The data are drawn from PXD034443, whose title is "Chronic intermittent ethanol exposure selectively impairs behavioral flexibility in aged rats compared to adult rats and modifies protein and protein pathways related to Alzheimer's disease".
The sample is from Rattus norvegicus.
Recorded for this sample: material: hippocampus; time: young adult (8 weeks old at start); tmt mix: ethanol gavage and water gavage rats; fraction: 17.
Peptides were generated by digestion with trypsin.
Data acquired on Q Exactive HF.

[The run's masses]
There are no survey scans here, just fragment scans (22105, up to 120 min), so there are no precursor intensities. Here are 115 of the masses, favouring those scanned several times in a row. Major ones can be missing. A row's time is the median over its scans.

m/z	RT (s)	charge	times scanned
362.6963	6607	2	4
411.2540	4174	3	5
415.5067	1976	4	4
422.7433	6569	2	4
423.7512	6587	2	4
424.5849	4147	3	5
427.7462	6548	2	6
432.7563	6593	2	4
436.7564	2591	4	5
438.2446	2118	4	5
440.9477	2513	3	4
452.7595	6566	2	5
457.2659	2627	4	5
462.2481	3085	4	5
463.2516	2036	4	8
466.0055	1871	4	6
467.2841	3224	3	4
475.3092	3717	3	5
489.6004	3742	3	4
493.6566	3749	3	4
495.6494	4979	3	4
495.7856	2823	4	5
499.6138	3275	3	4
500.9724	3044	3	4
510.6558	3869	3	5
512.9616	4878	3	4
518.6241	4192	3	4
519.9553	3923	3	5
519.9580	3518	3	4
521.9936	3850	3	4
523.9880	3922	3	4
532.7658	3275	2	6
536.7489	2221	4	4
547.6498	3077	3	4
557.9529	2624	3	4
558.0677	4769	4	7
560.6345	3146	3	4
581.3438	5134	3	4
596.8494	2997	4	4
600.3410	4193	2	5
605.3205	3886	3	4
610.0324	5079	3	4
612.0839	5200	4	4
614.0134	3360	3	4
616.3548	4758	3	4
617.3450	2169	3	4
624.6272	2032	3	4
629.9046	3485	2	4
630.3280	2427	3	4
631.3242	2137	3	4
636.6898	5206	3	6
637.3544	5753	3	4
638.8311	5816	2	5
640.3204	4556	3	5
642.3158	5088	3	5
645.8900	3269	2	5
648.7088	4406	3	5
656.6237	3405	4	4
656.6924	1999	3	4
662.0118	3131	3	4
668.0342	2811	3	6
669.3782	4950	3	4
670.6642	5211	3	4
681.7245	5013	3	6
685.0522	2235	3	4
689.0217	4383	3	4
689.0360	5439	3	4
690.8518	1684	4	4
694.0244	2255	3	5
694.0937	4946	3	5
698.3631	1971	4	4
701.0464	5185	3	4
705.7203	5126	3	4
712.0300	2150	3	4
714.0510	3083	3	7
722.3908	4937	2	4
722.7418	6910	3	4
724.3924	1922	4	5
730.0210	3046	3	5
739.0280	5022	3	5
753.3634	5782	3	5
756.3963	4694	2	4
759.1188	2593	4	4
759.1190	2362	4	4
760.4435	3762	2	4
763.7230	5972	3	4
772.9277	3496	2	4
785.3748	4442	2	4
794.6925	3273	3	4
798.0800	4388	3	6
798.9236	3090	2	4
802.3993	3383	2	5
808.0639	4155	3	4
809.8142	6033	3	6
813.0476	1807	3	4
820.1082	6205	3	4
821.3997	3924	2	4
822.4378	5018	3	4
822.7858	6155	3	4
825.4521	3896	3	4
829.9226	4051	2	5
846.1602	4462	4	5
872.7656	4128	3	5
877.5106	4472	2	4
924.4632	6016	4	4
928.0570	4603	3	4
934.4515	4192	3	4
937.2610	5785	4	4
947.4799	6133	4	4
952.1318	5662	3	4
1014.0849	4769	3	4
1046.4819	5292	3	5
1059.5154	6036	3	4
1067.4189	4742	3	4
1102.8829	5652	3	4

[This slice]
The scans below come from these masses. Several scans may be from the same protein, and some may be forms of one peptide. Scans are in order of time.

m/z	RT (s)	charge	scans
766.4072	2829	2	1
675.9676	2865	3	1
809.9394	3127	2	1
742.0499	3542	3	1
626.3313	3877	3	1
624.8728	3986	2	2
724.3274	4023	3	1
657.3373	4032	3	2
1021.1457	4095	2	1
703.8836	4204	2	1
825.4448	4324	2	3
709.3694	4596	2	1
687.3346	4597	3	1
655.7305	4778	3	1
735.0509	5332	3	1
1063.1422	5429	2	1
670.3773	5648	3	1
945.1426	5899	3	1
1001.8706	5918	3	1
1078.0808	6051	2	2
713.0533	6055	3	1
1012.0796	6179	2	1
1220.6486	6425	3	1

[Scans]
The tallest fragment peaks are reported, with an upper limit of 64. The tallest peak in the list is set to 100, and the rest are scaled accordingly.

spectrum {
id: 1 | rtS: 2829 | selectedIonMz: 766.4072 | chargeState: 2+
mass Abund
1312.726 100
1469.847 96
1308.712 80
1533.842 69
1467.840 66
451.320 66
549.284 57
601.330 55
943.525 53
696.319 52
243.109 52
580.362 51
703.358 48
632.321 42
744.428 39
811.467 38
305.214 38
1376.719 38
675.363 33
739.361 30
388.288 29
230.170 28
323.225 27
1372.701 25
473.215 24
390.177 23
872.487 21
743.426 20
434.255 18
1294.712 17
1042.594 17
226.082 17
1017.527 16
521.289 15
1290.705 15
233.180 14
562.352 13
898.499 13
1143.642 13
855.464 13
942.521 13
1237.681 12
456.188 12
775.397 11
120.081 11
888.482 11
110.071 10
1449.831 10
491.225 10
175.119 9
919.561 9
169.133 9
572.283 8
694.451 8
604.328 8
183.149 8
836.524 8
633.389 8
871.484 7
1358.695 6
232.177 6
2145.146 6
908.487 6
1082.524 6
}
Labelled peaks: y1+ = 451.32 | y2+ = 580.36 | y3+ = 743.43 | y4+ = 871.48 | y5+ = 942.52 | b2+ = 243.11 | b3+ = 390.18 | b4+ = 491.23 | y2-H2O+ = 562.35 | b2-NH3+ = 226.08 | b4-H2O+ = 473.22 | b5-H2O+ = 572.28 | imm F = 120.08 | cleaved tag = 305.21
Sequences that fit: {"NQFTVAQYEK(+304.21)": "firm, 99%"}

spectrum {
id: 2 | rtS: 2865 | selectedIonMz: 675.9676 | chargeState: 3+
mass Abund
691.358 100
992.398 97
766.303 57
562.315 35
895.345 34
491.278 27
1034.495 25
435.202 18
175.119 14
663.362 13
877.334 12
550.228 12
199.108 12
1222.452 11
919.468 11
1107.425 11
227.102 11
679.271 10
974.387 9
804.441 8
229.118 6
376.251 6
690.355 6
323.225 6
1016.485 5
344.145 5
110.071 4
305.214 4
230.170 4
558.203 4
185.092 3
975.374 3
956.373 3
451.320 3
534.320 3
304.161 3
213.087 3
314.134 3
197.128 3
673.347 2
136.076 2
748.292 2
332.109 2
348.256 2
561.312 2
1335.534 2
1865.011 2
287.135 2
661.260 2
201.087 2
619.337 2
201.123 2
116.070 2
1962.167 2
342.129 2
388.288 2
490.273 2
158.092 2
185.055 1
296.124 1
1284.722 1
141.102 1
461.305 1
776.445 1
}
Labelled peaks: y1+ = 175.12 | y2+ = 304.16 | y3+ = 435.20 | y4+ = 550.23 | y5+ = 679.27 | y6+ = 766.30 | y7+ = 895.35 | y8+ = 992.40 | y9+ = 1107.43 | y10+ = 1222.45 | y11+ = 1335.53 | b1+ = 376.25 | b2+ = 491.28 | b3+ = 562.32 | b4+ = 691.36 | b5+ = 804.44 | b6+ = 919.47 | b7+ = 1034.50 | y1-NH3+ = 158.09 | y2-NH3+ = 287.14 | y5-H2O+ = 661.26 | y6-H2O+ = 748.29 | y7-H2O+ = 877.33 | y8-H2O+ = 974.39 | y8-NH3+ = 975.37 | b4-H2O+ = 673.35 | b7-H2O+ = 1016.49 | a1+ = 348.26 | a3+ = 534.32 | a4+ = 663.36 | a5+ = 776.45 | int DP-CO = 185.09 | int PE-CO = 199.11 | int AE = 201.09 | int LD-CO = 201.12 | int DP = 213.09 | int PE = 227.10 | int LD = 229.12 | int PES-H2O = 296.12 | int PES = 314.13 | int SED = 332.11 | int DPE = 342.13 | int LDD = 344.15 | int PESED = 558.20 | cleaved tag = 305.21
Sequences that fit: {"(+304.21)-ADAELDDPESEDMER": "firm, 99%"}

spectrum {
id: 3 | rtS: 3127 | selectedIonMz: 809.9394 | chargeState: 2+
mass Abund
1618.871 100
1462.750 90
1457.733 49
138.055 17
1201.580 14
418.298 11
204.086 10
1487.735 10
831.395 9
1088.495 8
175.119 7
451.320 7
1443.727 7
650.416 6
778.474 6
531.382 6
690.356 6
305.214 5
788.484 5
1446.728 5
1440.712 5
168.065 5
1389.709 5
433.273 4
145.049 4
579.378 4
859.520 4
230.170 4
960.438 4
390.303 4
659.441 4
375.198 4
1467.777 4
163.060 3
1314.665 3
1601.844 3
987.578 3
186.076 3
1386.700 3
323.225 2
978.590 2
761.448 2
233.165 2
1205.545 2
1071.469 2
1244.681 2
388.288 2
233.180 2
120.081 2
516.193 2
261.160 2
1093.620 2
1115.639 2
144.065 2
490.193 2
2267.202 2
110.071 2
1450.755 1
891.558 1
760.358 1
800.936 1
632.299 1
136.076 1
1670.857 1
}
Labelled peaks: y1+ = 175.12 | y3+ = 375.20 | y5+ = 632.30 | y6+ = 760.36 | y7+ = 831.40 | y8+ = 960.44 | y9+ = 1088.50 | y10+ = 1201.58 | b1+ = 418.30 | b2+ = 531.38 | b3+ = 659.44 | b4+ = 788.48 | b5+ = 859.52 | b6+ = 987.58 | b7+ = 1115.64 | b8+ = 1244.68 | y9-NH3+ = 1071.47 | a1+ = 390.30 | prec-H2O++ = 800.94 | prec+ = 1618.87 | cleaved tag = 305.21
Sequences that fit: {"(+304.21)-LIQEAQQEAER": "firm, 99%"}

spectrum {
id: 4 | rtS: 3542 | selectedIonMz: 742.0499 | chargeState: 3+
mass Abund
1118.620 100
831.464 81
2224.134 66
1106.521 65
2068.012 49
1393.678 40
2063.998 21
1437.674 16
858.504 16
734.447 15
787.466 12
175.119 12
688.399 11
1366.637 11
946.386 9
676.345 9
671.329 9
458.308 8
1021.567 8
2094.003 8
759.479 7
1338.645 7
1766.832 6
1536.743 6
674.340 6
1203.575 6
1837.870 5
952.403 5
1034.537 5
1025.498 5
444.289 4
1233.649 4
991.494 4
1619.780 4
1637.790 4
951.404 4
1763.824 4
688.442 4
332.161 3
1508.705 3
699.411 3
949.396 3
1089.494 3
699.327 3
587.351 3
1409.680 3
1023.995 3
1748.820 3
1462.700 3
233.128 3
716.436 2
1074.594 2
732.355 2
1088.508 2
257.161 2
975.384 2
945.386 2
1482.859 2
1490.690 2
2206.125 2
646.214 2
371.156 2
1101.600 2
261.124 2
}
Labelled peaks: y1+ = 175.12 | y4+ = 458.31 | y5+ = 587.35 | y6+ = 688.40 | y7+ = 787.47 | y8+ = 858.50 | y9+ = 1021.57 | y10+ = 1118.62 | y11+ = 1233.65 | y12+ = 1393.68 | y13+ = 1508.71 | y16+ = 1763.82 | b4+ = 716.44 | b5+ = 831.46 | b6+ = 991.49 | b7+ = 1106.52 | b8+ = 1203.58 | b9+ = 1366.64 | b10+ = 1437.67 | b11+ = 1536.74 | b12+ = 1637.79 | b13+ = 1766.83 | b14+ = 1837.87 | y2-NH3+ = 257.16 | y10-NH3+ = 1101.60 | y13-H2O+ = 1490.69 | b4-NH3+ = 699.41 | b7-H2O+ = 1088.51 | b7-NH3+ = 1089.49 | b12-H2O+ = 1619.78 | b13-H2O+ = 1748.82 | a4+ = 688.44 | a9+ = 1338.65 | a10+ = 1409.68 | prec+ = 2224.13 | int PY-CO = 233.13 | int PY = 261.12 | int PYA = 332.16 | int PSAN(+0.98) = 371.16 | int PSAN(+0.98)C(+57.02)D = 646.21
Sequences that fit: {"(+304.21)-RPSAN(+0.98)C(+57.02)DPYAVTEAIVR": "firm, 99%"}

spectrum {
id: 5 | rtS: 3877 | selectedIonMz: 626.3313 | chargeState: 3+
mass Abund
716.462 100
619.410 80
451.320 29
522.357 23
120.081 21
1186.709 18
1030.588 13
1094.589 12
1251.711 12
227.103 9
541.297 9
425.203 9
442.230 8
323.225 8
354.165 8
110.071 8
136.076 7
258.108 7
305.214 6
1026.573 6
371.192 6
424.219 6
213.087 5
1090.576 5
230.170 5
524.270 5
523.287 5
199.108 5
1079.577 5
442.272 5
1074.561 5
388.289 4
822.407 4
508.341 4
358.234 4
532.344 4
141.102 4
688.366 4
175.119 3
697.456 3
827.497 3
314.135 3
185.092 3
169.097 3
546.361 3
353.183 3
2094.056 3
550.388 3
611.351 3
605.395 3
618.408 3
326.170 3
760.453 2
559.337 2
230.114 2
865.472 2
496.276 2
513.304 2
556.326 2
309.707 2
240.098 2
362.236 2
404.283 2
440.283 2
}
Labelled peaks: y1+ = 451.32 | y2+ = 522.36 | y3+ = 619.41 | y4+ = 716.46 | b2+ = 258.11 | b3+ = 371.19 | b4+ = 442.23 | b5+ = 541.30 | b6+ = 688.37 | y5-H2O+ = 827.50 | b2-H2O+ = 240.10 | b3-H2O+ = 353.18 | b3-NH3+ = 354.17 | b4-H2O+ = 424.22 | b4-NH3+ = 425.20 | b5-H2O+ = 523.29 | b5-NH3+ = 524.27 | a2+ = 230.11 | a5+ = 513.30 | int PA-CO = 141.10 | int PA = 169.10 | int SP = 185.09 | int PE-CO = 199.11 | int PE = 227.10 | int SPE = 314.14 | imm F = 120.08 | cleaved tag = 305.21
Sequences that fit: {"QELAVFC(+57.02)SPEPPAK(+304.21)": "firm, 99%"}

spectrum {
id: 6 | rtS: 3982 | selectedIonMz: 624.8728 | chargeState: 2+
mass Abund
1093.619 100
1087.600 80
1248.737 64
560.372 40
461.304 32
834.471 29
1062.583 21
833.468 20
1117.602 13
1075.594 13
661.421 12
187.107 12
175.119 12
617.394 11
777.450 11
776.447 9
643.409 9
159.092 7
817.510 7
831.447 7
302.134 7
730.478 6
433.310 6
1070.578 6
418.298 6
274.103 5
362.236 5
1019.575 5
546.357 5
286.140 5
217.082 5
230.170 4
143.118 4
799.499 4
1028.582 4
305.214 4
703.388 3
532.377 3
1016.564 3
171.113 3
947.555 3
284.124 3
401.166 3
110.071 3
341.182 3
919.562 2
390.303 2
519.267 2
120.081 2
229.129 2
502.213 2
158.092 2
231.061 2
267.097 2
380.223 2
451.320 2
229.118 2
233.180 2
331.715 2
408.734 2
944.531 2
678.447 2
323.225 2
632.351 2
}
Labelled peaks: y1+ = 175.12 | y4+ = 519.27 | y5+ = 632.35 | y6+ = 703.39 | y7+ = 831.45 | b1+ = 418.30 | b2+ = 546.36 | b3+ = 617.39 | b4+ = 730.48 | b5+ = 817.51 | y1-NH3+ = 158.09 | y2-NH3+ = 229.13 | b5-H2O+ = 799.50 | a1+ = 390.30 | prec+ = 1248.74 | imm W = 159.09 | cleaved tag = 305.21
Sequences that fit: {"(+304.21)-LQAISWAR": "good, 90%"}

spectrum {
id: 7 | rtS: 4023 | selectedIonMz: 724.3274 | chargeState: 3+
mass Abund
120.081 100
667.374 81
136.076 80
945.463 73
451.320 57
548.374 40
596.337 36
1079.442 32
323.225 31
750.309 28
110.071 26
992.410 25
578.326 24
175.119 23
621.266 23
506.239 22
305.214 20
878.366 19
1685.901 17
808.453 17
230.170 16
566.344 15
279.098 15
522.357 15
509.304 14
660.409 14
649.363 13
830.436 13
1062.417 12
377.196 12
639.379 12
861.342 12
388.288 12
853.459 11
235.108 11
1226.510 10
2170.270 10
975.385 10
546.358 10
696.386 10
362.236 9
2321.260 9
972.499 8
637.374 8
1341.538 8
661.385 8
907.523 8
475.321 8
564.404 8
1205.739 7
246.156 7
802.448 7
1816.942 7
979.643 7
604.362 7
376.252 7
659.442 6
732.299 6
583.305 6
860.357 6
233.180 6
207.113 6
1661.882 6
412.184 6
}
Labelled peaks: y1+ = 175.12 | y2+ = 246.16 | y3+ = 377.20 | y4+ = 506.24 | y5+ = 621.27 | y6+ = 750.31 | y7+ = 878.37 | y8+ = 992.41 | y9+ = 1079.44 | y10+ = 1226.51 | y11+ = 1341.54 | b1+ = 362.24 | b2+ = 509.30 | b3+ = 596.34 | b4+ = 667.37 | b5+ = 830.44 | b6+ = 945.46 | y6-H2O+ = 732.30 | y7-H2O+ = 860.36 | y7-NH3+ = 861.34 | y8-NH3+ = 975.39 | y9-NH3+ = 1062.42 | b3-H2O+ = 578.33 | b4-H2O+ = 649.36 | a4+ = 639.38 | int FS-CO = 207.11 | int FS = 235.11 | int YD = 279.10 | imm F = 120.08 | imm Y = 136.08 | cleaved tag = 305.21
Sequences that fit: {"(+304.21)-GFSAYDFSNQEDEMAR": "firm, 99%"}

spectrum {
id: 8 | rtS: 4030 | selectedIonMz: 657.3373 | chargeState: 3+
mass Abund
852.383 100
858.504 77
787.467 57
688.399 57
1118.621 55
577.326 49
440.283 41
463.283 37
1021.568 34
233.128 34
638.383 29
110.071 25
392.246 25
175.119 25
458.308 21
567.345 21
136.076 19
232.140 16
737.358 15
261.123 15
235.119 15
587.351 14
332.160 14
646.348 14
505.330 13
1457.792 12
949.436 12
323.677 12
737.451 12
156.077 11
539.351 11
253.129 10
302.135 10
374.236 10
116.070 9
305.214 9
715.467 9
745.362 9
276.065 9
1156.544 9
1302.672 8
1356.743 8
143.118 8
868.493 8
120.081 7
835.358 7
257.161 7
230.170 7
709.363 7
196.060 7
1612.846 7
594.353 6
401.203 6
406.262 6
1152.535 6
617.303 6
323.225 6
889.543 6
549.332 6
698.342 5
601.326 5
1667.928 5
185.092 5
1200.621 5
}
Against scan 4, this peptide measures about 254.14 Da lighter. Recurring here: scan 4's y1+, y4+, y5+, y6+, y7+, y8+, y9+ and y10+. Shifted by that mass: scan 4's b5+ to 577.33 (b3+ here), b6+ to 737.36 (b4+ here), b7+ to 852.38 (b5+ here), b8+ to 949.44 (b6+ here).
Labelled peaks: y1+ = 175.12 | y4+ = 458.31 | y5+ = 587.35 | y6+ = 688.40 | y7+ = 787.47 | y8+ = 858.50 | y9+ = 1021.57 | y10+ = 1118.62 | b1+ = 392.25 | b2+ = 463.28 | b3+ = 577.33 | b4+ = 737.36 | b5+ = 852.38 | b6+ = 949.44 | y2-NH3+ = 257.16 | y13-H2O++ = 745.36 | b5-NH3+ = 835.36 | a3+ = 549.33 | a4+ = 709.36 | int PY-CO = 233.13 | int PY = 261.12 | int C(+57.02)D = 276.07 | int TEA = 302.14 | int PYA = 332.16 | int AVTE = 401.20 | imm Y = 136.08 | cleaved tag = 305.21
Sequences that fit: {"(+304.21)-SANC(+57.02)DPYAVTEAIVR": "firm, 99%"}

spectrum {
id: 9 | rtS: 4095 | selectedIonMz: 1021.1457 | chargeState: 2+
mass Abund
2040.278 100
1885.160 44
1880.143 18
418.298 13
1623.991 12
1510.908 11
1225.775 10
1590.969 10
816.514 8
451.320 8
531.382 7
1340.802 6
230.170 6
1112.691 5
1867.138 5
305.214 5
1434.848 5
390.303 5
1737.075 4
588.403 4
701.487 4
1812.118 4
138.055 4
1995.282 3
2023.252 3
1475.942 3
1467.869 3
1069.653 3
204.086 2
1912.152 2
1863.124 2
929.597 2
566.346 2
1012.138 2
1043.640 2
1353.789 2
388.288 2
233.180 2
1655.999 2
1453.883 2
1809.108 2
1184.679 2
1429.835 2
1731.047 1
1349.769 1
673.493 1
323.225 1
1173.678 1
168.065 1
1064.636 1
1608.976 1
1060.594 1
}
Labelled peaks: y1+ = 451.32 | y2+ = 566.35 | y4+ = 1112.69 | y5+ = 1225.78 | y6+ = 1340.80 | y7+ = 1453.88 | y8+ = 1510.91 | y9+ = 1623.99 | b1+ = 418.30 | b2+ = 531.38 | b3+ = 588.40 | b4+ = 701.49 | b5+ = 816.51 | b6+ = 929.60 | b7+ = 1043.64 | b8+ = 1475.94 | b9+ = 1590.97 | a1+ = 390.30 | a4+ = 673.49 | prec-H2O++ = 1012.14 | cleaved tag = 305.21
Sequences that fit: {"(+304.21)-IIGIDINK(+304.21)DK(+304.21)": "firm, 99%"}

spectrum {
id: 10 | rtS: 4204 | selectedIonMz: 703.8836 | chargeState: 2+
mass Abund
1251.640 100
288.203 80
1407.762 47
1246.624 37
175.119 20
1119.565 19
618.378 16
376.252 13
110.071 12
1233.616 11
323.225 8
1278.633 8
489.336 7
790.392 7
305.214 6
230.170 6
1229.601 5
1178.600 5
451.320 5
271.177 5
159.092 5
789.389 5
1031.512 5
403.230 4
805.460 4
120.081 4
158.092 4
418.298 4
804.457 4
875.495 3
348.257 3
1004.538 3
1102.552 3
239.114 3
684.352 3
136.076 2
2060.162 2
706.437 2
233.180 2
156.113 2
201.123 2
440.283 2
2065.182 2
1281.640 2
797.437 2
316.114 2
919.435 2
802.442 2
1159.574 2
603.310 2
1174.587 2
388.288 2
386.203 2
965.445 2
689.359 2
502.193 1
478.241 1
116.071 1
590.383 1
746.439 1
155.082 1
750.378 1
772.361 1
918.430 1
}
Labelled peaks: y1+ = 175.12 | y2+ = 288.20 | y3+ = 403.23 | y5+ = 603.31 | y6+ = 789.39 | y7+ = 918.43 | y8+ = 1031.51 | b1+ = 376.25 | b2+ = 489.34 | b3+ = 618.38 | b4+ = 804.46 | b5+ = 875.50 | b6+ = 1004.54 | b7+ = 1119.57 | y1-NH3+ = 158.09 | y2-NH3+ = 271.18 | y3-NH3+ = 386.20 | y6-NH3+ = 772.36 | a1+ = 348.26 | a3+ = 590.38 | int AED = 316.11 | int WAED = 502.19 | imm W = 159.09 | cleaved tag = 305.21
Sequences that fit: {"(+304.21)-AIEWAEDIR": "firm, 99%"}

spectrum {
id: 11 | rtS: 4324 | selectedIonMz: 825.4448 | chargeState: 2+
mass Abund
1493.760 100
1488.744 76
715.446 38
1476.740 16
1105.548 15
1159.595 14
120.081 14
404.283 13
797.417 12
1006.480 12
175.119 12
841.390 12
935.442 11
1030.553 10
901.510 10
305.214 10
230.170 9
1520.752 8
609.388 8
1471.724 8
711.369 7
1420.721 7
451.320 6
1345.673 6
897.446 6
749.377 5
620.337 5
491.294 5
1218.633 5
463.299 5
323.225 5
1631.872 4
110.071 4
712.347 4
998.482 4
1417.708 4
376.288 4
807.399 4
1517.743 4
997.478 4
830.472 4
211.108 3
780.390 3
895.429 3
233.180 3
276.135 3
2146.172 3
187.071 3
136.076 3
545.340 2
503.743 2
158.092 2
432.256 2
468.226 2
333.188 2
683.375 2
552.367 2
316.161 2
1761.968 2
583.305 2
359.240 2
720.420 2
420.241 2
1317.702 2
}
Labelled peaks: y1+ = 175.12 | y3+ = 333.19 | y4+ = 432.26 | y5+ = 545.34 | y7+ = 715.45 | y8+ = 830.47 | y9+ = 901.51 | y10+ = 1030.55 | y11+ = 1159.60 | b1+ = 491.29 | b2+ = 620.34 | b3+ = 749.38 | b5+ = 935.44 | b6+ = 1006.48 | b7+ = 1105.55 | b8+ = 1218.63 | b9+ = 1317.70 | y1-NH3+ = 158.09 | y3-NH3+ = 316.16 | a1+ = 463.30 | cleaved tag = 305.21
Sequences that fit: {"(+304.21)-WEEADAVIVSAR": "firm, 99%"}

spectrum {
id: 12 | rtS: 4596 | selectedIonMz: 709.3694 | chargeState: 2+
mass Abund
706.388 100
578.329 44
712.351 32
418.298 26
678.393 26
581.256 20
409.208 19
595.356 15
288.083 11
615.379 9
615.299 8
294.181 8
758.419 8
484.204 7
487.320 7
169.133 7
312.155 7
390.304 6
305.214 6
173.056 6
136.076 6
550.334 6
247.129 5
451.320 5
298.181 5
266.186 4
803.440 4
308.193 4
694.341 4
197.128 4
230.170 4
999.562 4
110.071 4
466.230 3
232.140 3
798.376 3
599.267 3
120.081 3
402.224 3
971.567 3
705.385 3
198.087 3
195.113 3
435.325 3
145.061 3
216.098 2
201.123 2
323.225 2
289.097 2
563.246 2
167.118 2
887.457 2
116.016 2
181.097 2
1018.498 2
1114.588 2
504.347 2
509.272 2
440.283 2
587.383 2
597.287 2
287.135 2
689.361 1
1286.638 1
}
Labelled peaks: y2+ = 247.13 | y6+ = 615.30 | y7+ = 712.35 | b1+ = 418.30 | b2+ = 578.33 | b3+ = 706.39 | b4+ = 803.44 | b6+ = 999.56 | b7+ = 1114.59 | b9+ = 1286.64 | y6-H2O+ = 597.29 | y7-H2O+ = 694.34 | b3-NH3+ = 689.36 | a1+ = 390.30 | a2+ = 550.33 | a3+ = 678.39 | a6+ = 971.57 | int DG-CO = 145.06 | int PP-CO = 167.12 | int PV-CO = 169.13 | int DG = 173.06 | int PP = 195.11 | int PV = 197.13 | int DGD = 288.08 | int C(+57.02)Q = 289.10 | int PPV = 294.18 | int PVD = 312.16 | int PPVD = 409.21 | int PPVDG = 466.23 | int PVDGD = 484.20 | int PPVDGD = 581.26 | cleaved tag = 305.21
Sequences that fit: {"(+304.21)-LC(+57.02)QPPVDGDL": "firm, 99%"}

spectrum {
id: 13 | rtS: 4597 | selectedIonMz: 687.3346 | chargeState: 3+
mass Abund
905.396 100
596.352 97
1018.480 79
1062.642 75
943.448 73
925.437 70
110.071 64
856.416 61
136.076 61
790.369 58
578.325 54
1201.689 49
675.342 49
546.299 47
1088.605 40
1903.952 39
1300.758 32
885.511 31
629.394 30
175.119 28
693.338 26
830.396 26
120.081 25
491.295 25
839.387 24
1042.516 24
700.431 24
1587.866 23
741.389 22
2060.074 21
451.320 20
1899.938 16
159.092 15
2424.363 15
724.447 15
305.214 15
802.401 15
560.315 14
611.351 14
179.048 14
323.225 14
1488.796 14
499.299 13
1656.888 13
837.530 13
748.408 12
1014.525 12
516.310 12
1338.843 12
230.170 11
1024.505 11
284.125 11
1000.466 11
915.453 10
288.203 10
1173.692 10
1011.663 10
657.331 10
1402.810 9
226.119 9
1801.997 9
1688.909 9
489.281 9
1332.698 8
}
Labelled peaks: y1+ = 175.12 | y2+ = 288.20 | y4+ = 489.28 | y5+ = 546.30 | y6+ = 675.34 | y7+ = 790.37 | y8+ = 905.40 | y9+ = 1018.48 | b1+ = 491.30 | b2+ = 578.33 | b3+ = 741.39 | b4+ = 856.42 | b5+ = 943.45 | b6+ = 1042.52 | y6-H2O+ = 657.33 | y9-H2O+ = 1000.47 | b2-H2O+ = 560.32 | b5-H2O+ = 925.44 | b6-H2O+ = 1024.51 | a5+ = 915.45 | a6+ = 1014.53 | imm Y = 136.08 | imm W = 159.09 | cleaved tag = 305.21
Sequences that fit: {"(+304.21)-WSYDSVLDDEGSNLR": "firm, 99%"}

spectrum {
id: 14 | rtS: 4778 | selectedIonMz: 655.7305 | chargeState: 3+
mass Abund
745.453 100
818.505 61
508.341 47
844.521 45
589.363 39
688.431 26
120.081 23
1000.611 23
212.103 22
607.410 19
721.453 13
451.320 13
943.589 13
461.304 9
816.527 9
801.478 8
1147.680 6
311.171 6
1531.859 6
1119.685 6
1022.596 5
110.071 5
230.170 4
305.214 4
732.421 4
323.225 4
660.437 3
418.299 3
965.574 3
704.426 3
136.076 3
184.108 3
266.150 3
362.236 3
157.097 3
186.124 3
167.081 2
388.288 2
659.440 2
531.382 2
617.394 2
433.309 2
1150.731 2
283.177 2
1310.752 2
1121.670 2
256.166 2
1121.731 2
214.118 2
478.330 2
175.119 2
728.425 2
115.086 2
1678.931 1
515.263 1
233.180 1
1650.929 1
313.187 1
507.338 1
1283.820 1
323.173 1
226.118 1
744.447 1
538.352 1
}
Labelled peaks: y1+ = 451.32 | y2+ = 508.34 | y3+ = 607.41 | y4+ = 721.45 | y5+ = 818.51 | y6+ = 965.57 | y7+ = 1022.60 | y8+ = 1121.67 | b1+ = 362.24 | b2+ = 461.30 | b3+ = 589.36 | b4+ = 688.43 | b5+ = 745.45 | b6+ = 844.52 | b7+ = 943.59 | b8+ = 1000.61 | b9+ = 1147.68 | y4-NH3+ = 704.43 | y5-NH3+ = 801.48 | b5-NH3+ = 728.43 | a2+ = 433.31 | a4+ = 660.44 | a6+ = 816.53 | a9+ = 1119.69 | int VG = 157.10 | int PN-CO = 184.11 | int NV-CO = 186.12 | int PN = 212.10 | int NV = 214.12 | int VGV = 256.17 | int PNV = 311.17 | int GVVG = 313.19 | imm F = 120.08 | cleaved tag = 305.21
Sequences that fit: {"(+304.21)-GVQVGVVGFPNVGK(+304.21)": "firm, 99%"}

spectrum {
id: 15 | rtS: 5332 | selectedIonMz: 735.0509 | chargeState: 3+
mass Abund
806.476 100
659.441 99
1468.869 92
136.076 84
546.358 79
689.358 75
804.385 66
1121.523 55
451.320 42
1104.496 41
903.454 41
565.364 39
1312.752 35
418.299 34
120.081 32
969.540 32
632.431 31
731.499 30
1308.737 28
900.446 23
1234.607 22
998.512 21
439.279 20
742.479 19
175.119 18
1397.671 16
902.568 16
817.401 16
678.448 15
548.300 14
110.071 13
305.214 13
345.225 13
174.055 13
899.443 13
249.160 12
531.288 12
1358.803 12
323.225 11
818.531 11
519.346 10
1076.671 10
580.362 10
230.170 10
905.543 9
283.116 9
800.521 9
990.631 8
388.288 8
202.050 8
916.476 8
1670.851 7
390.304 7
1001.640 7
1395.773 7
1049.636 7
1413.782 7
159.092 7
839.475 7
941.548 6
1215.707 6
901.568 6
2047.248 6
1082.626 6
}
Labelled peaks: y1+ = 175.12 | y3+ = 345.23 | y5+ = 531.29 | y7+ = 689.36 | y8+ = 804.39 | y9+ = 903.45 | y10+ = 1121.52 | y11+ = 1234.61 | y12+ = 1397.67 | b1+ = 418.30 | b2+ = 546.36 | b3+ = 659.44 | b4+ = 806.48 | b5+ = 969.54 | b6+ = 1082.63 | y10-NH3+ = 1104.50 | b4-CH4SO+ = 742.48 | b5-CH4SO+ = 905.54 | a1+ = 390.30 | a5+ = 941.55 | imm Y = 136.08 | imm W = 159.09 | cleaved tag = 305.21
Sequences that fit: {"(+304.21)-IQLM(+15.99)YIW(+31.99)VDGTGEGLR": "good, 90%"}

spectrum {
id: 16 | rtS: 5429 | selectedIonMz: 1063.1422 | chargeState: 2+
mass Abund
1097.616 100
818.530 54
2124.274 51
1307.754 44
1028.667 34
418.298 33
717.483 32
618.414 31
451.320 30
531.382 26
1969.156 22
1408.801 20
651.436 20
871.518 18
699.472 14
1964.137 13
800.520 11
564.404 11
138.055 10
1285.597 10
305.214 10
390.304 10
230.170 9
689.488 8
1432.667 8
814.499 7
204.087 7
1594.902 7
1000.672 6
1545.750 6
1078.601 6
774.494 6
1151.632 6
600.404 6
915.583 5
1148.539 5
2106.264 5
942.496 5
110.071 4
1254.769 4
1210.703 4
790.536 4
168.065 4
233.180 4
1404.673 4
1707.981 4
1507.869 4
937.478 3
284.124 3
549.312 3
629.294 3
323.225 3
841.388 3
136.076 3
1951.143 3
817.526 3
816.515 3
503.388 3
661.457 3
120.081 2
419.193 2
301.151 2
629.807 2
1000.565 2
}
Labelled peaks: y1+ = 451.32 | y2+ = 564.40 | y3+ = 651.44 | y4+ = 814.50 | y5+ = 871.52 | y6+ = 1000.57 | y7+ = 1097.62 | y7++ = 549.31 | y8+ = 1210.70 | y9+ = 1307.75 | y10+ = 1408.80 | y11+ = 1507.87 | y12+ = 1594.90 | y13+ = 1707.98 | b1+ = 418.30 | b2+ = 531.38 | b3+ = 618.41 | b4+ = 717.48 | b5+ = 818.53 | b6+ = 915.58 | b7+ = 1028.67 | b9+ = 1254.77 | b3-H2O+ = 600.40 | b4-H2O+ = 699.47 | b5-H2O+ = 800.52 | a1+ = 390.30 | a2+ = 503.39 | a4+ = 689.49 | a5+ = 790.54 | a7+ = 1000.67 | int PEG = 284.12 | imm Y = 136.08 | cleaved tag = 305.21
Sequences that fit: {"(+304.21)-LLSVTPIPEGYSIK(+304.21)": "firm, 99%"}

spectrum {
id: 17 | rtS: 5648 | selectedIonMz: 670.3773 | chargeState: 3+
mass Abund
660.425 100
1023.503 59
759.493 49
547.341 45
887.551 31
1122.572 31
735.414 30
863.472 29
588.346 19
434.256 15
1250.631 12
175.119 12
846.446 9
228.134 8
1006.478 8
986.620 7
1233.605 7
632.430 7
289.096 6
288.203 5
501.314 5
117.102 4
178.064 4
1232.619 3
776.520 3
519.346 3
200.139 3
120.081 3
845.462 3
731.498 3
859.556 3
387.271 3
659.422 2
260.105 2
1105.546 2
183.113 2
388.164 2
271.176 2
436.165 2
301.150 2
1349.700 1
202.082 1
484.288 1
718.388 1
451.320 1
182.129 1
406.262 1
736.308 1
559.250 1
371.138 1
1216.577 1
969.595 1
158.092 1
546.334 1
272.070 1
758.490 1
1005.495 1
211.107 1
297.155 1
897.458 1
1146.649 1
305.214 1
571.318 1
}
Labelled peaks: y1+ = 175.12 | y2+ = 288.20 | y3+ = 387.27 | y4+ = 501.31 | y5+ = 588.35 | y6+ = 735.41 | y7+ = 863.47 | y8+ = 1023.50 | y9+ = 1122.57 | y10+ = 1250.63 | y11+ = 1349.70 | b1+ = 434.26 | b2+ = 547.34 | b3+ = 660.43 | b4+ = 759.49 | b5+ = 887.55 | b6+ = 986.62 | b7+ = 1146.65 | y1-NH3+ = 158.09 | y2-NH3+ = 271.18 | y4-NH3+ = 484.29 | y5-NH3+ = 571.32 | y6-NH3+ = 718.39 | y7-H2O+ = 845.46 | y7-NH3+ = 846.45 | y8-H2O+ = 1005.50 | y8-NH3+ = 1006.48 | y9-NH3+ = 1105.55 | y10-H2O+ = 1232.62 | y10-NH3+ = 1233.61 | b6-NH3+ = 969.60 | a1+ = 406.26 | a2+ = 519.35 | a3+ = 632.43 | a4+ = 731.50 | a5+ = 859.56 | int VQ-CO = 200.14 | int SN = 202.08 | int VQ = 228.13 | int VC(+57.02) = 260.11 | int C(+57.02)Q = 289.10 | int SNV = 301.15 | int QVC(+57.02) = 388.16 | int C(+57.02)QF = 436.17 | imm F = 120.08 | cleaved tag = 305.21
Sequences that fit: {"(+304.21)-ELLVQVC(+57.02)QFSNVLR": "firm, 99%"}

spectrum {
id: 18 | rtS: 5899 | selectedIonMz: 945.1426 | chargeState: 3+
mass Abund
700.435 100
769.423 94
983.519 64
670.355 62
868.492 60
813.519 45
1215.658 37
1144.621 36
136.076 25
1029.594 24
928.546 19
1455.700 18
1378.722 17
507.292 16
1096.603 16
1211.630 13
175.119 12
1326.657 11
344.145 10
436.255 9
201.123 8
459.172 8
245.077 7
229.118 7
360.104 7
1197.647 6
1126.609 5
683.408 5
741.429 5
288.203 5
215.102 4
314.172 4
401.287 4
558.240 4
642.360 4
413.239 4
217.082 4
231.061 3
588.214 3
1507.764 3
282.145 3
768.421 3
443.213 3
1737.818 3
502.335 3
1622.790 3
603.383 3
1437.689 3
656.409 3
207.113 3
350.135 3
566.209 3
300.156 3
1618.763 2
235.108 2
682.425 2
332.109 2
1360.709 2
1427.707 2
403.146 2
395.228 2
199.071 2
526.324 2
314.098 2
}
Labelled peaks: y1+ = 175.12 | y2+ = 288.20 | y3+ = 401.29 | y4+ = 502.34 | y5+ = 603.38 | y6+ = 700.44 | y7+ = 813.52 | y8+ = 928.55 | y9+ = 1029.59 | y10+ = 1144.62 | y11+ = 1215.66 | y12+ = 1378.72 | y13+ = 1507.76 | y14+ = 1622.79 | y15+ = 1737.82 | b1+ = 436.26 | b2+ = 507.29 | b3+ = 670.36 | b4+ = 769.42 | b5+ = 868.49 | b6+ = 983.52 | b7+ = 1096.60 | b8+ = 1211.63 | b9+ = 1326.66 | b10+ = 1455.70 | b11+ = 1618.76 | y6-H2O+ = 682.43 | y6-NH3+ = 683.41 | y10-H2O+ = 1126.61 | y11-H2O+ = 1197.65 | y12-H2O+ = 1360.71 | b10-H2O+ = 1437.69 | a3+ = 642.36 | a4+ = 741.43 | a10+ = 1427.71 | int DT-H2O = 199.07 | int DL-CO = 201.12 | int AY-CO = 207.11 | int VD = 215.10 | int DT = 217.08 | int DL = 229.12 | int DD = 231.06 | int AY = 235.11 | int DE = 245.08 | int PTT-H2O = 282.15 | int PTT = 300.16 | int DTD-H2O = 314.10 | int VVD = 314.17 | int DTD = 332.11 | int DLD = 344.15 | int YAD = 350.14 | int DDE = 360.10 | int ADTD = 403.15 | int IPTT = 413.24 | int VDLD = 443.21 | int DLDD = 459.17 | int PTTLI = 526.32 | imm Y = 136.08
Sequences that fit: {"(+304.21)-MAYVVDLDDEYADTDIPTTLIR": "firm, 99%"}

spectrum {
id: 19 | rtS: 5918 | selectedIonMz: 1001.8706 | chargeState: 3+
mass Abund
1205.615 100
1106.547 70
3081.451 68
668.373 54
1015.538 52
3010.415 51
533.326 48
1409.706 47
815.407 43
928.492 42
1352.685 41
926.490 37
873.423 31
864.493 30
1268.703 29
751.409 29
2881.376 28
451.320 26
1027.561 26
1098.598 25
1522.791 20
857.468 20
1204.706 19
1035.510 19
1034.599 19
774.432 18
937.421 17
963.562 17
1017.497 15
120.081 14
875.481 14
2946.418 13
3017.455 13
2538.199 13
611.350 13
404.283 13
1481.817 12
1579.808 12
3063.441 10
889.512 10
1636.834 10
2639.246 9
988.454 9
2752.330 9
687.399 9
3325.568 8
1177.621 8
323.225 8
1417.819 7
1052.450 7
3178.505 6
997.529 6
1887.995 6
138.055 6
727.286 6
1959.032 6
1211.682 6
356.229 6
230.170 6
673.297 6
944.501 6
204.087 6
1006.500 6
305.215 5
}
Labelled peaks: y1+ = 451.32 | y2+ = 611.35 | y3+ = 668.37 | y4+ = 815.41 | y5+ = 928.49 | y6+ = 1027.56 | y7+ = 1098.60 | y8+ = 1211.68 | y9+ = 1268.70 | y12+ = 1481.82 | b1+ = 404.28 | b2+ = 533.33 | b4+ = 687.40 | b5+ = 774.43 | b6+ = 875.48 | b7+ = 1035.51 | b8+ = 1106.55 | b9+ = 1205.62 | b10+ = 1352.69 | b11+ = 1409.71 | b12+ = 1522.79 | b13+ = 1579.81 | b14+ = 1636.83 | y4-CH4SO+ = 751.41 | y5-CH4SO+ = 864.49 | y6-CH4SO+ = 963.56 | y7-CH4SO+ = 1034.60 | y9-CH4SO+ = 1204.71 | y12-CH4SO+ = 1417.82 | b6-H2O+ = 857.47 | b7-H2O+ = 1017.50 | b17-H2O+ = 1888.00 | b18-H2O+ = 1959.03 | a9+ = 1177.62 | imm F = 120.08 | cleaved tag = 305.22
Sequences that fit: {"(+304.21)-VEPGSTC(+57.02)AVFGLGGVGLAVIM(+15.99)GC(+57.02)K(+304.21)": "firm, 99%"}

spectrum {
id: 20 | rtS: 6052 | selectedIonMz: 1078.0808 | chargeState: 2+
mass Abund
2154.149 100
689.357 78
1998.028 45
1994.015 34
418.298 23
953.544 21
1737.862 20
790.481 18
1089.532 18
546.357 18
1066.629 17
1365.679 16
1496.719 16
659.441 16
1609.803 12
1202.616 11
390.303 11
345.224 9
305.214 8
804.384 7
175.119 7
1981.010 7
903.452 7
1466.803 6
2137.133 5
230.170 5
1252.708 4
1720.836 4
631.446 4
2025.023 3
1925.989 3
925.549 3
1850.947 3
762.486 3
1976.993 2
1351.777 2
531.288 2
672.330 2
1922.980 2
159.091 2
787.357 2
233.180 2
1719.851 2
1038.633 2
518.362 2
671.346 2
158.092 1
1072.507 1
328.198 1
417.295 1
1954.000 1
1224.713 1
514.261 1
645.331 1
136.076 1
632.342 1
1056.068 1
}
Compared with scan 15, this peptide measures about 47.98 Da lighter. Shared peaks include scan 15's b2+, b3+, y1+, y3+, y5+, y7+, y8+ and y9+.
Labelled peaks: y1+ = 175.12 | y3+ = 345.22 | y5+ = 531.29 | y6+ = 632.34 | y7+ = 689.36 | y8+ = 804.38 | y9+ = 903.45 | y10+ = 1089.53 | y11+ = 1202.62 | y12+ = 1365.68 | y13+ = 1496.72 | y14+ = 1609.80 | y15+ = 1737.86 | b1+ = 418.30 | b2+ = 546.36 | b3+ = 659.44 | b4+ = 790.48 | b5+ = 953.54 | b6+ = 1066.63 | b7+ = 1252.71 | b8+ = 1351.78 | b9+ = 1466.80 | y1-NH3+ = 158.09 | y3-NH3+ = 328.20 | y5-NH3+ = 514.26 | y7-H2O+ = 671.35 | y7-NH3+ = 672.33 | y8-NH3+ = 787.36 | y10-NH3+ = 1072.51 | y15-H2O+ = 1719.85 | y15-NH3+ = 1720.84 | b14-NH3+ = 1850.95 | a1+ = 390.30 | a2+ = 518.36 | a3+ = 631.45 | a4+ = 762.49 | a5+ = 925.55 | a6+ = 1038.63 | a7+ = 1224.71 | imm Y = 136.08 | imm W = 159.09 | cleaved tag = 305.21
Sequences that fit: {"(+304.21)-IQLMYIWVDGTGEGLR": "firm, 99%"}

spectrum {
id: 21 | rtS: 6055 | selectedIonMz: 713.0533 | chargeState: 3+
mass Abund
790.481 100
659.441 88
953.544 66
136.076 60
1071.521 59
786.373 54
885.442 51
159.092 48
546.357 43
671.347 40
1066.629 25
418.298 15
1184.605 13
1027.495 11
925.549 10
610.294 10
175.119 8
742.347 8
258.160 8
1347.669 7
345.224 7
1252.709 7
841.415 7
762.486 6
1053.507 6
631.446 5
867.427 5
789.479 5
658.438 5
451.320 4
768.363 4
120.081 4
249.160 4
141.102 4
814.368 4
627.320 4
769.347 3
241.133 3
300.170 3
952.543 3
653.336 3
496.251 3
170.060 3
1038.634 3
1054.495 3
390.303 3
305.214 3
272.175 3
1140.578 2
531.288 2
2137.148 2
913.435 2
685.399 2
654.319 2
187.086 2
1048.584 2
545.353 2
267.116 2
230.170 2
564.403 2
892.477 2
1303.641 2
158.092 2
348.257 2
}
Against scan 20, this peptide measures about 18.01 Da lighter. The peaks in common include that scan's b3+, b4+, b5+, b6+, b7+, y1+, y3+ and y5+. Shifted by that mass: scan 20's y7+ to 671.35, y8+ to 786.37, y9+ to 885.44, y10+ to 1071.52, y11+ to 1184.61.
Labelled peaks: y1+ = 175.12 | y3+ = 345.22 | y5+ = 531.29 | y7+ = 671.35 | y8+ = 786.37 | y9+ = 885.44 | y10+ = 1071.52 | y11+ = 1184.61 | y12+ = 1347.67 | b1+ = 418.30 | b2+ = 546.36 | b3+ = 659.44 | b4+ = 790.48 | b5+ = 953.54 | b6+ = 1066.63 | b7+ = 1252.71 | y1-NH3+ = 158.09 | y7-H2O+ = 653.34 | y7-NH3+ = 654.32 | y8-H2O+ = 768.36 | y8-NH3+ = 769.35 | y9-H2O+ = 867.43 | y10-H2O+ = 1053.51 | y10-NH3+ = 1054.50 | a1+ = 390.30 | a3+ = 631.45 | a4+ = 762.49 | a5+ = 925.55 | a6+ = 1038.63 | prec+ = 2137.15 | int IW-CO = 272.18 | int IW = 300.17 | imm Y = 136.08 | imm W = 159.09 | cleaved tag = 305.21
Sequences that fit: {"(+304.21)-IQLMYIWVDGT(-18.01)GEGLR": "fair, 70%", "(+304.21)-IQLMYIWVDGTGE(-18.01)GLR": "speculative, 15%"}
Too few site-determining ions to place the modification firmly.

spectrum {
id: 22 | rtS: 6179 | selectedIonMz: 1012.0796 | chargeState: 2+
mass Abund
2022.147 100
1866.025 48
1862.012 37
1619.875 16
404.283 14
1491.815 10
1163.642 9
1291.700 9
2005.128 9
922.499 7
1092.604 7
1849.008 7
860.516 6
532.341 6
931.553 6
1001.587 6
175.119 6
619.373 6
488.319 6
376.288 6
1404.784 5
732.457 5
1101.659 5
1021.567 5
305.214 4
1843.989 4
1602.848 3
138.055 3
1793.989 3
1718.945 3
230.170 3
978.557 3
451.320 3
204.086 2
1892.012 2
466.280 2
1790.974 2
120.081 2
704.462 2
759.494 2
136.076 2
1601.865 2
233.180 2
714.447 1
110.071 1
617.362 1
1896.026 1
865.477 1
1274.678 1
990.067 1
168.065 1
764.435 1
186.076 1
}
Labelled peaks: y1+ = 175.12 | y4+ = 488.32 | y5+ = 617.36 | y6+ = 764.44 | y7+ = 865.48 | y8+ = 922.50 | y9+ = 1021.57 | y10+ = 1092.60 | y11+ = 1163.64 | y12+ = 1291.70 | y13+ = 1404.78 | y14+ = 1491.82 | y15+ = 1619.88 | b1+ = 404.28 | b2+ = 532.34 | b3+ = 619.37 | b4+ = 732.46 | b5+ = 860.52 | b6+ = 931.55 | b8+ = 1101.66 | y12-NH3+ = 1274.68 | y15-H2O+ = 1601.87 | y15-NH3+ = 1602.85 | b4-H2O+ = 714.45 | a1+ = 376.29 | a4+ = 704.46 | imm F = 120.08 | cleaved tag = 305.21
Sequences that fit: {"(+304.21)-VQSLQAAVGTFESILR": "firm, 99%"}

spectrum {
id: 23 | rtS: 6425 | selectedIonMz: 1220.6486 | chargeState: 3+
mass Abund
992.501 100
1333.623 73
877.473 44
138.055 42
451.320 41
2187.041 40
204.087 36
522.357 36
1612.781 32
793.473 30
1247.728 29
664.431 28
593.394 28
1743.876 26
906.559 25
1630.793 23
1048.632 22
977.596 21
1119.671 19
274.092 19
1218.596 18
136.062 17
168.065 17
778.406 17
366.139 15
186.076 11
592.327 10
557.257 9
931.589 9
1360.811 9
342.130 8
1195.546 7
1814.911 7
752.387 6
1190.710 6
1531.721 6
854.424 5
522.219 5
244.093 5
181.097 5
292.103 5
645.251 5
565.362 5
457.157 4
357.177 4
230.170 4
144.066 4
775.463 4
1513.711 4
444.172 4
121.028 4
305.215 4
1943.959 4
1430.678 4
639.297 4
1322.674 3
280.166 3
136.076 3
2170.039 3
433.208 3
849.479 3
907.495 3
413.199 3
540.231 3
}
Labelled peaks: y1+ = 451.32 | y2+ = 522.36 | y3+ = 593.39 | y4+ = 664.43 | y5+ = 793.47 | y6+ = 906.56 | y7+ = 977.60 | y8+ = 1048.63 | y9+ = 1119.67 | y10+ = 1190.71 | y11+ = 1247.73 | y12+ = 1360.81 | b3+ = 592.33 | b4+ = 778.41 | b5+ = 877.47 | b6+ = 992.50 | b8+ = 1218.60 | b9+ = 1333.62 | b10+ = 1430.68 | b11+ = 1531.72 | b12+ = 1630.79 | b13+ = 1743.88 | b14+ = 1814.91 | b15+ = 1943.96 | b17+ = 2187.04 | y5-H2O+ = 775.46 | b11-H2O+ = 1513.71 | b12-H2O+ = 1612.78 | a5+ = 849.48 | int EN = 244.09 | int DPE = 342.13 | int NEL = 357.18 | int AENE = 444.17 | int DPED = 457.16 | int PEDPT = 540.23 | int PEDPTV = 639.30 | cleaved tag = 305.22
Sequences that fit: {"(+304.21)-GTEWVDPEDPTVIAENELLGAAAAIEAAAK(+304.21)": "firm, 99%"}

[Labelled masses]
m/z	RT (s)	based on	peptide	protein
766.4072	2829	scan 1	NQFTVAQYEK(+304.21)	Sult1d1
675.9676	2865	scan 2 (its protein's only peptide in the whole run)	(+304.21)-ADAELDDPESEDMER	Cacna2d2 (rests on one peptide)
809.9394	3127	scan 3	(+304.21)-LIQEAQQEAER	Ubap1
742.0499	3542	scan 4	(+304.21)-RPSAN(+0.98)C(+57.02)DPYAVTEAIVR	Glul
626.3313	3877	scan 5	QELAVFC(+57.02)SPEPPAK(+304.21)	Tln1
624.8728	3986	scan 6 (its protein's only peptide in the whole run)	(+304.21)-LQAISWAR	Ctps2 (rests on one peptide)
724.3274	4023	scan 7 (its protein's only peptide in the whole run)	(+304.21)-GFSAYDFSNQEDEMAR	Ctso (rests on one peptide)
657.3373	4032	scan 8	(+304.21)-SANC(+57.02)DPYAVTEAIVR	Glul
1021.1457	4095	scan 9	(+304.21)-IIGIDINK(+304.21)DK(+304.21)	Adh5 (or a close relative)
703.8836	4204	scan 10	(+304.21)-AIEWAEDIR	Ubap1
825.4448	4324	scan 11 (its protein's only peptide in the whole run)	(+304.21)-WEEADAVIVSAR	Tlcd3b (rests on one peptide)
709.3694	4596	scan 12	(+304.21)-LC(+57.02)QPPVDGDL	Prex1
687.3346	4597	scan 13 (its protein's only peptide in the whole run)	(+304.21)-WSYDSVLDDEGSNLR	Tub (rests on one peptide)
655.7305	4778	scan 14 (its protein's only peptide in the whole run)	(+304.21)-GVQVGVVGFPNVGK(+304.21)	Gnl3 (rests on one peptide)
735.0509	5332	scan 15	(+304.21)-IQLM(+15.99)YIW(+31.99)VDGTGEGLR	Glul
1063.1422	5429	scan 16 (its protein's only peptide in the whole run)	(+304.21)-LLSVTPIPEGYSIK(+304.21)	Adissp (rests on one peptide)
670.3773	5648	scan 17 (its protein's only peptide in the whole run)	(+304.21)-ELLVQVC(+57.02)QFSNVLR	Acss2 (rests on one peptide)
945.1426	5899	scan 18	(+304.21)-MAYVVDLDDEYADTDIPTTLIR	Ik
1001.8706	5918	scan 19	(+304.21)-VEPGSTC(+57.02)AVFGLGGVGLAVIM(+15.99)GC(+57.02)K(+304.21)	Adh5
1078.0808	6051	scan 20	(+304.21)-IQLMYIWVDGTGEGLR	Glul
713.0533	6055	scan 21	(+304.21)-IQLMYIWVDGT(-18.01)GEGLR (site uncertain)	Glul
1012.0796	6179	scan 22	(+304.21)-VQSLQAAVGTFESILR	Ckap4
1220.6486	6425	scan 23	(+304.21)-GTEWVDPEDPTVIAENELLGAAAAIEAAAK(+304.21)	Tln1

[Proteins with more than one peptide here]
- Scans 3 and 10: 2 peptides of Ubiquitin-associated protein 1 (Ubap1, Q5XIS7). These scans cover residues 62-81 of its 502 residues.
- Scans 4, 8, 15, 20 and 21: 3 peptides of Glutamine synthetase (Glul, P09606). These scans cover residues 26-41 and 341-357 of its 373 residues.
- Scans 5 and 23: 2 peptides of Talin 1 (Tln1, G3V852). These scans cover residues 2204-2217 and 2341-2370 of its 2590 residues.
- Scans 9 and 19: 2 peptides of Alcohol dehydrogenase class-3 (Adh5, P12711). These scans cover residues 189-212 and 219-228 of its 374 residues. 1 of the peptides could also come from a close relative.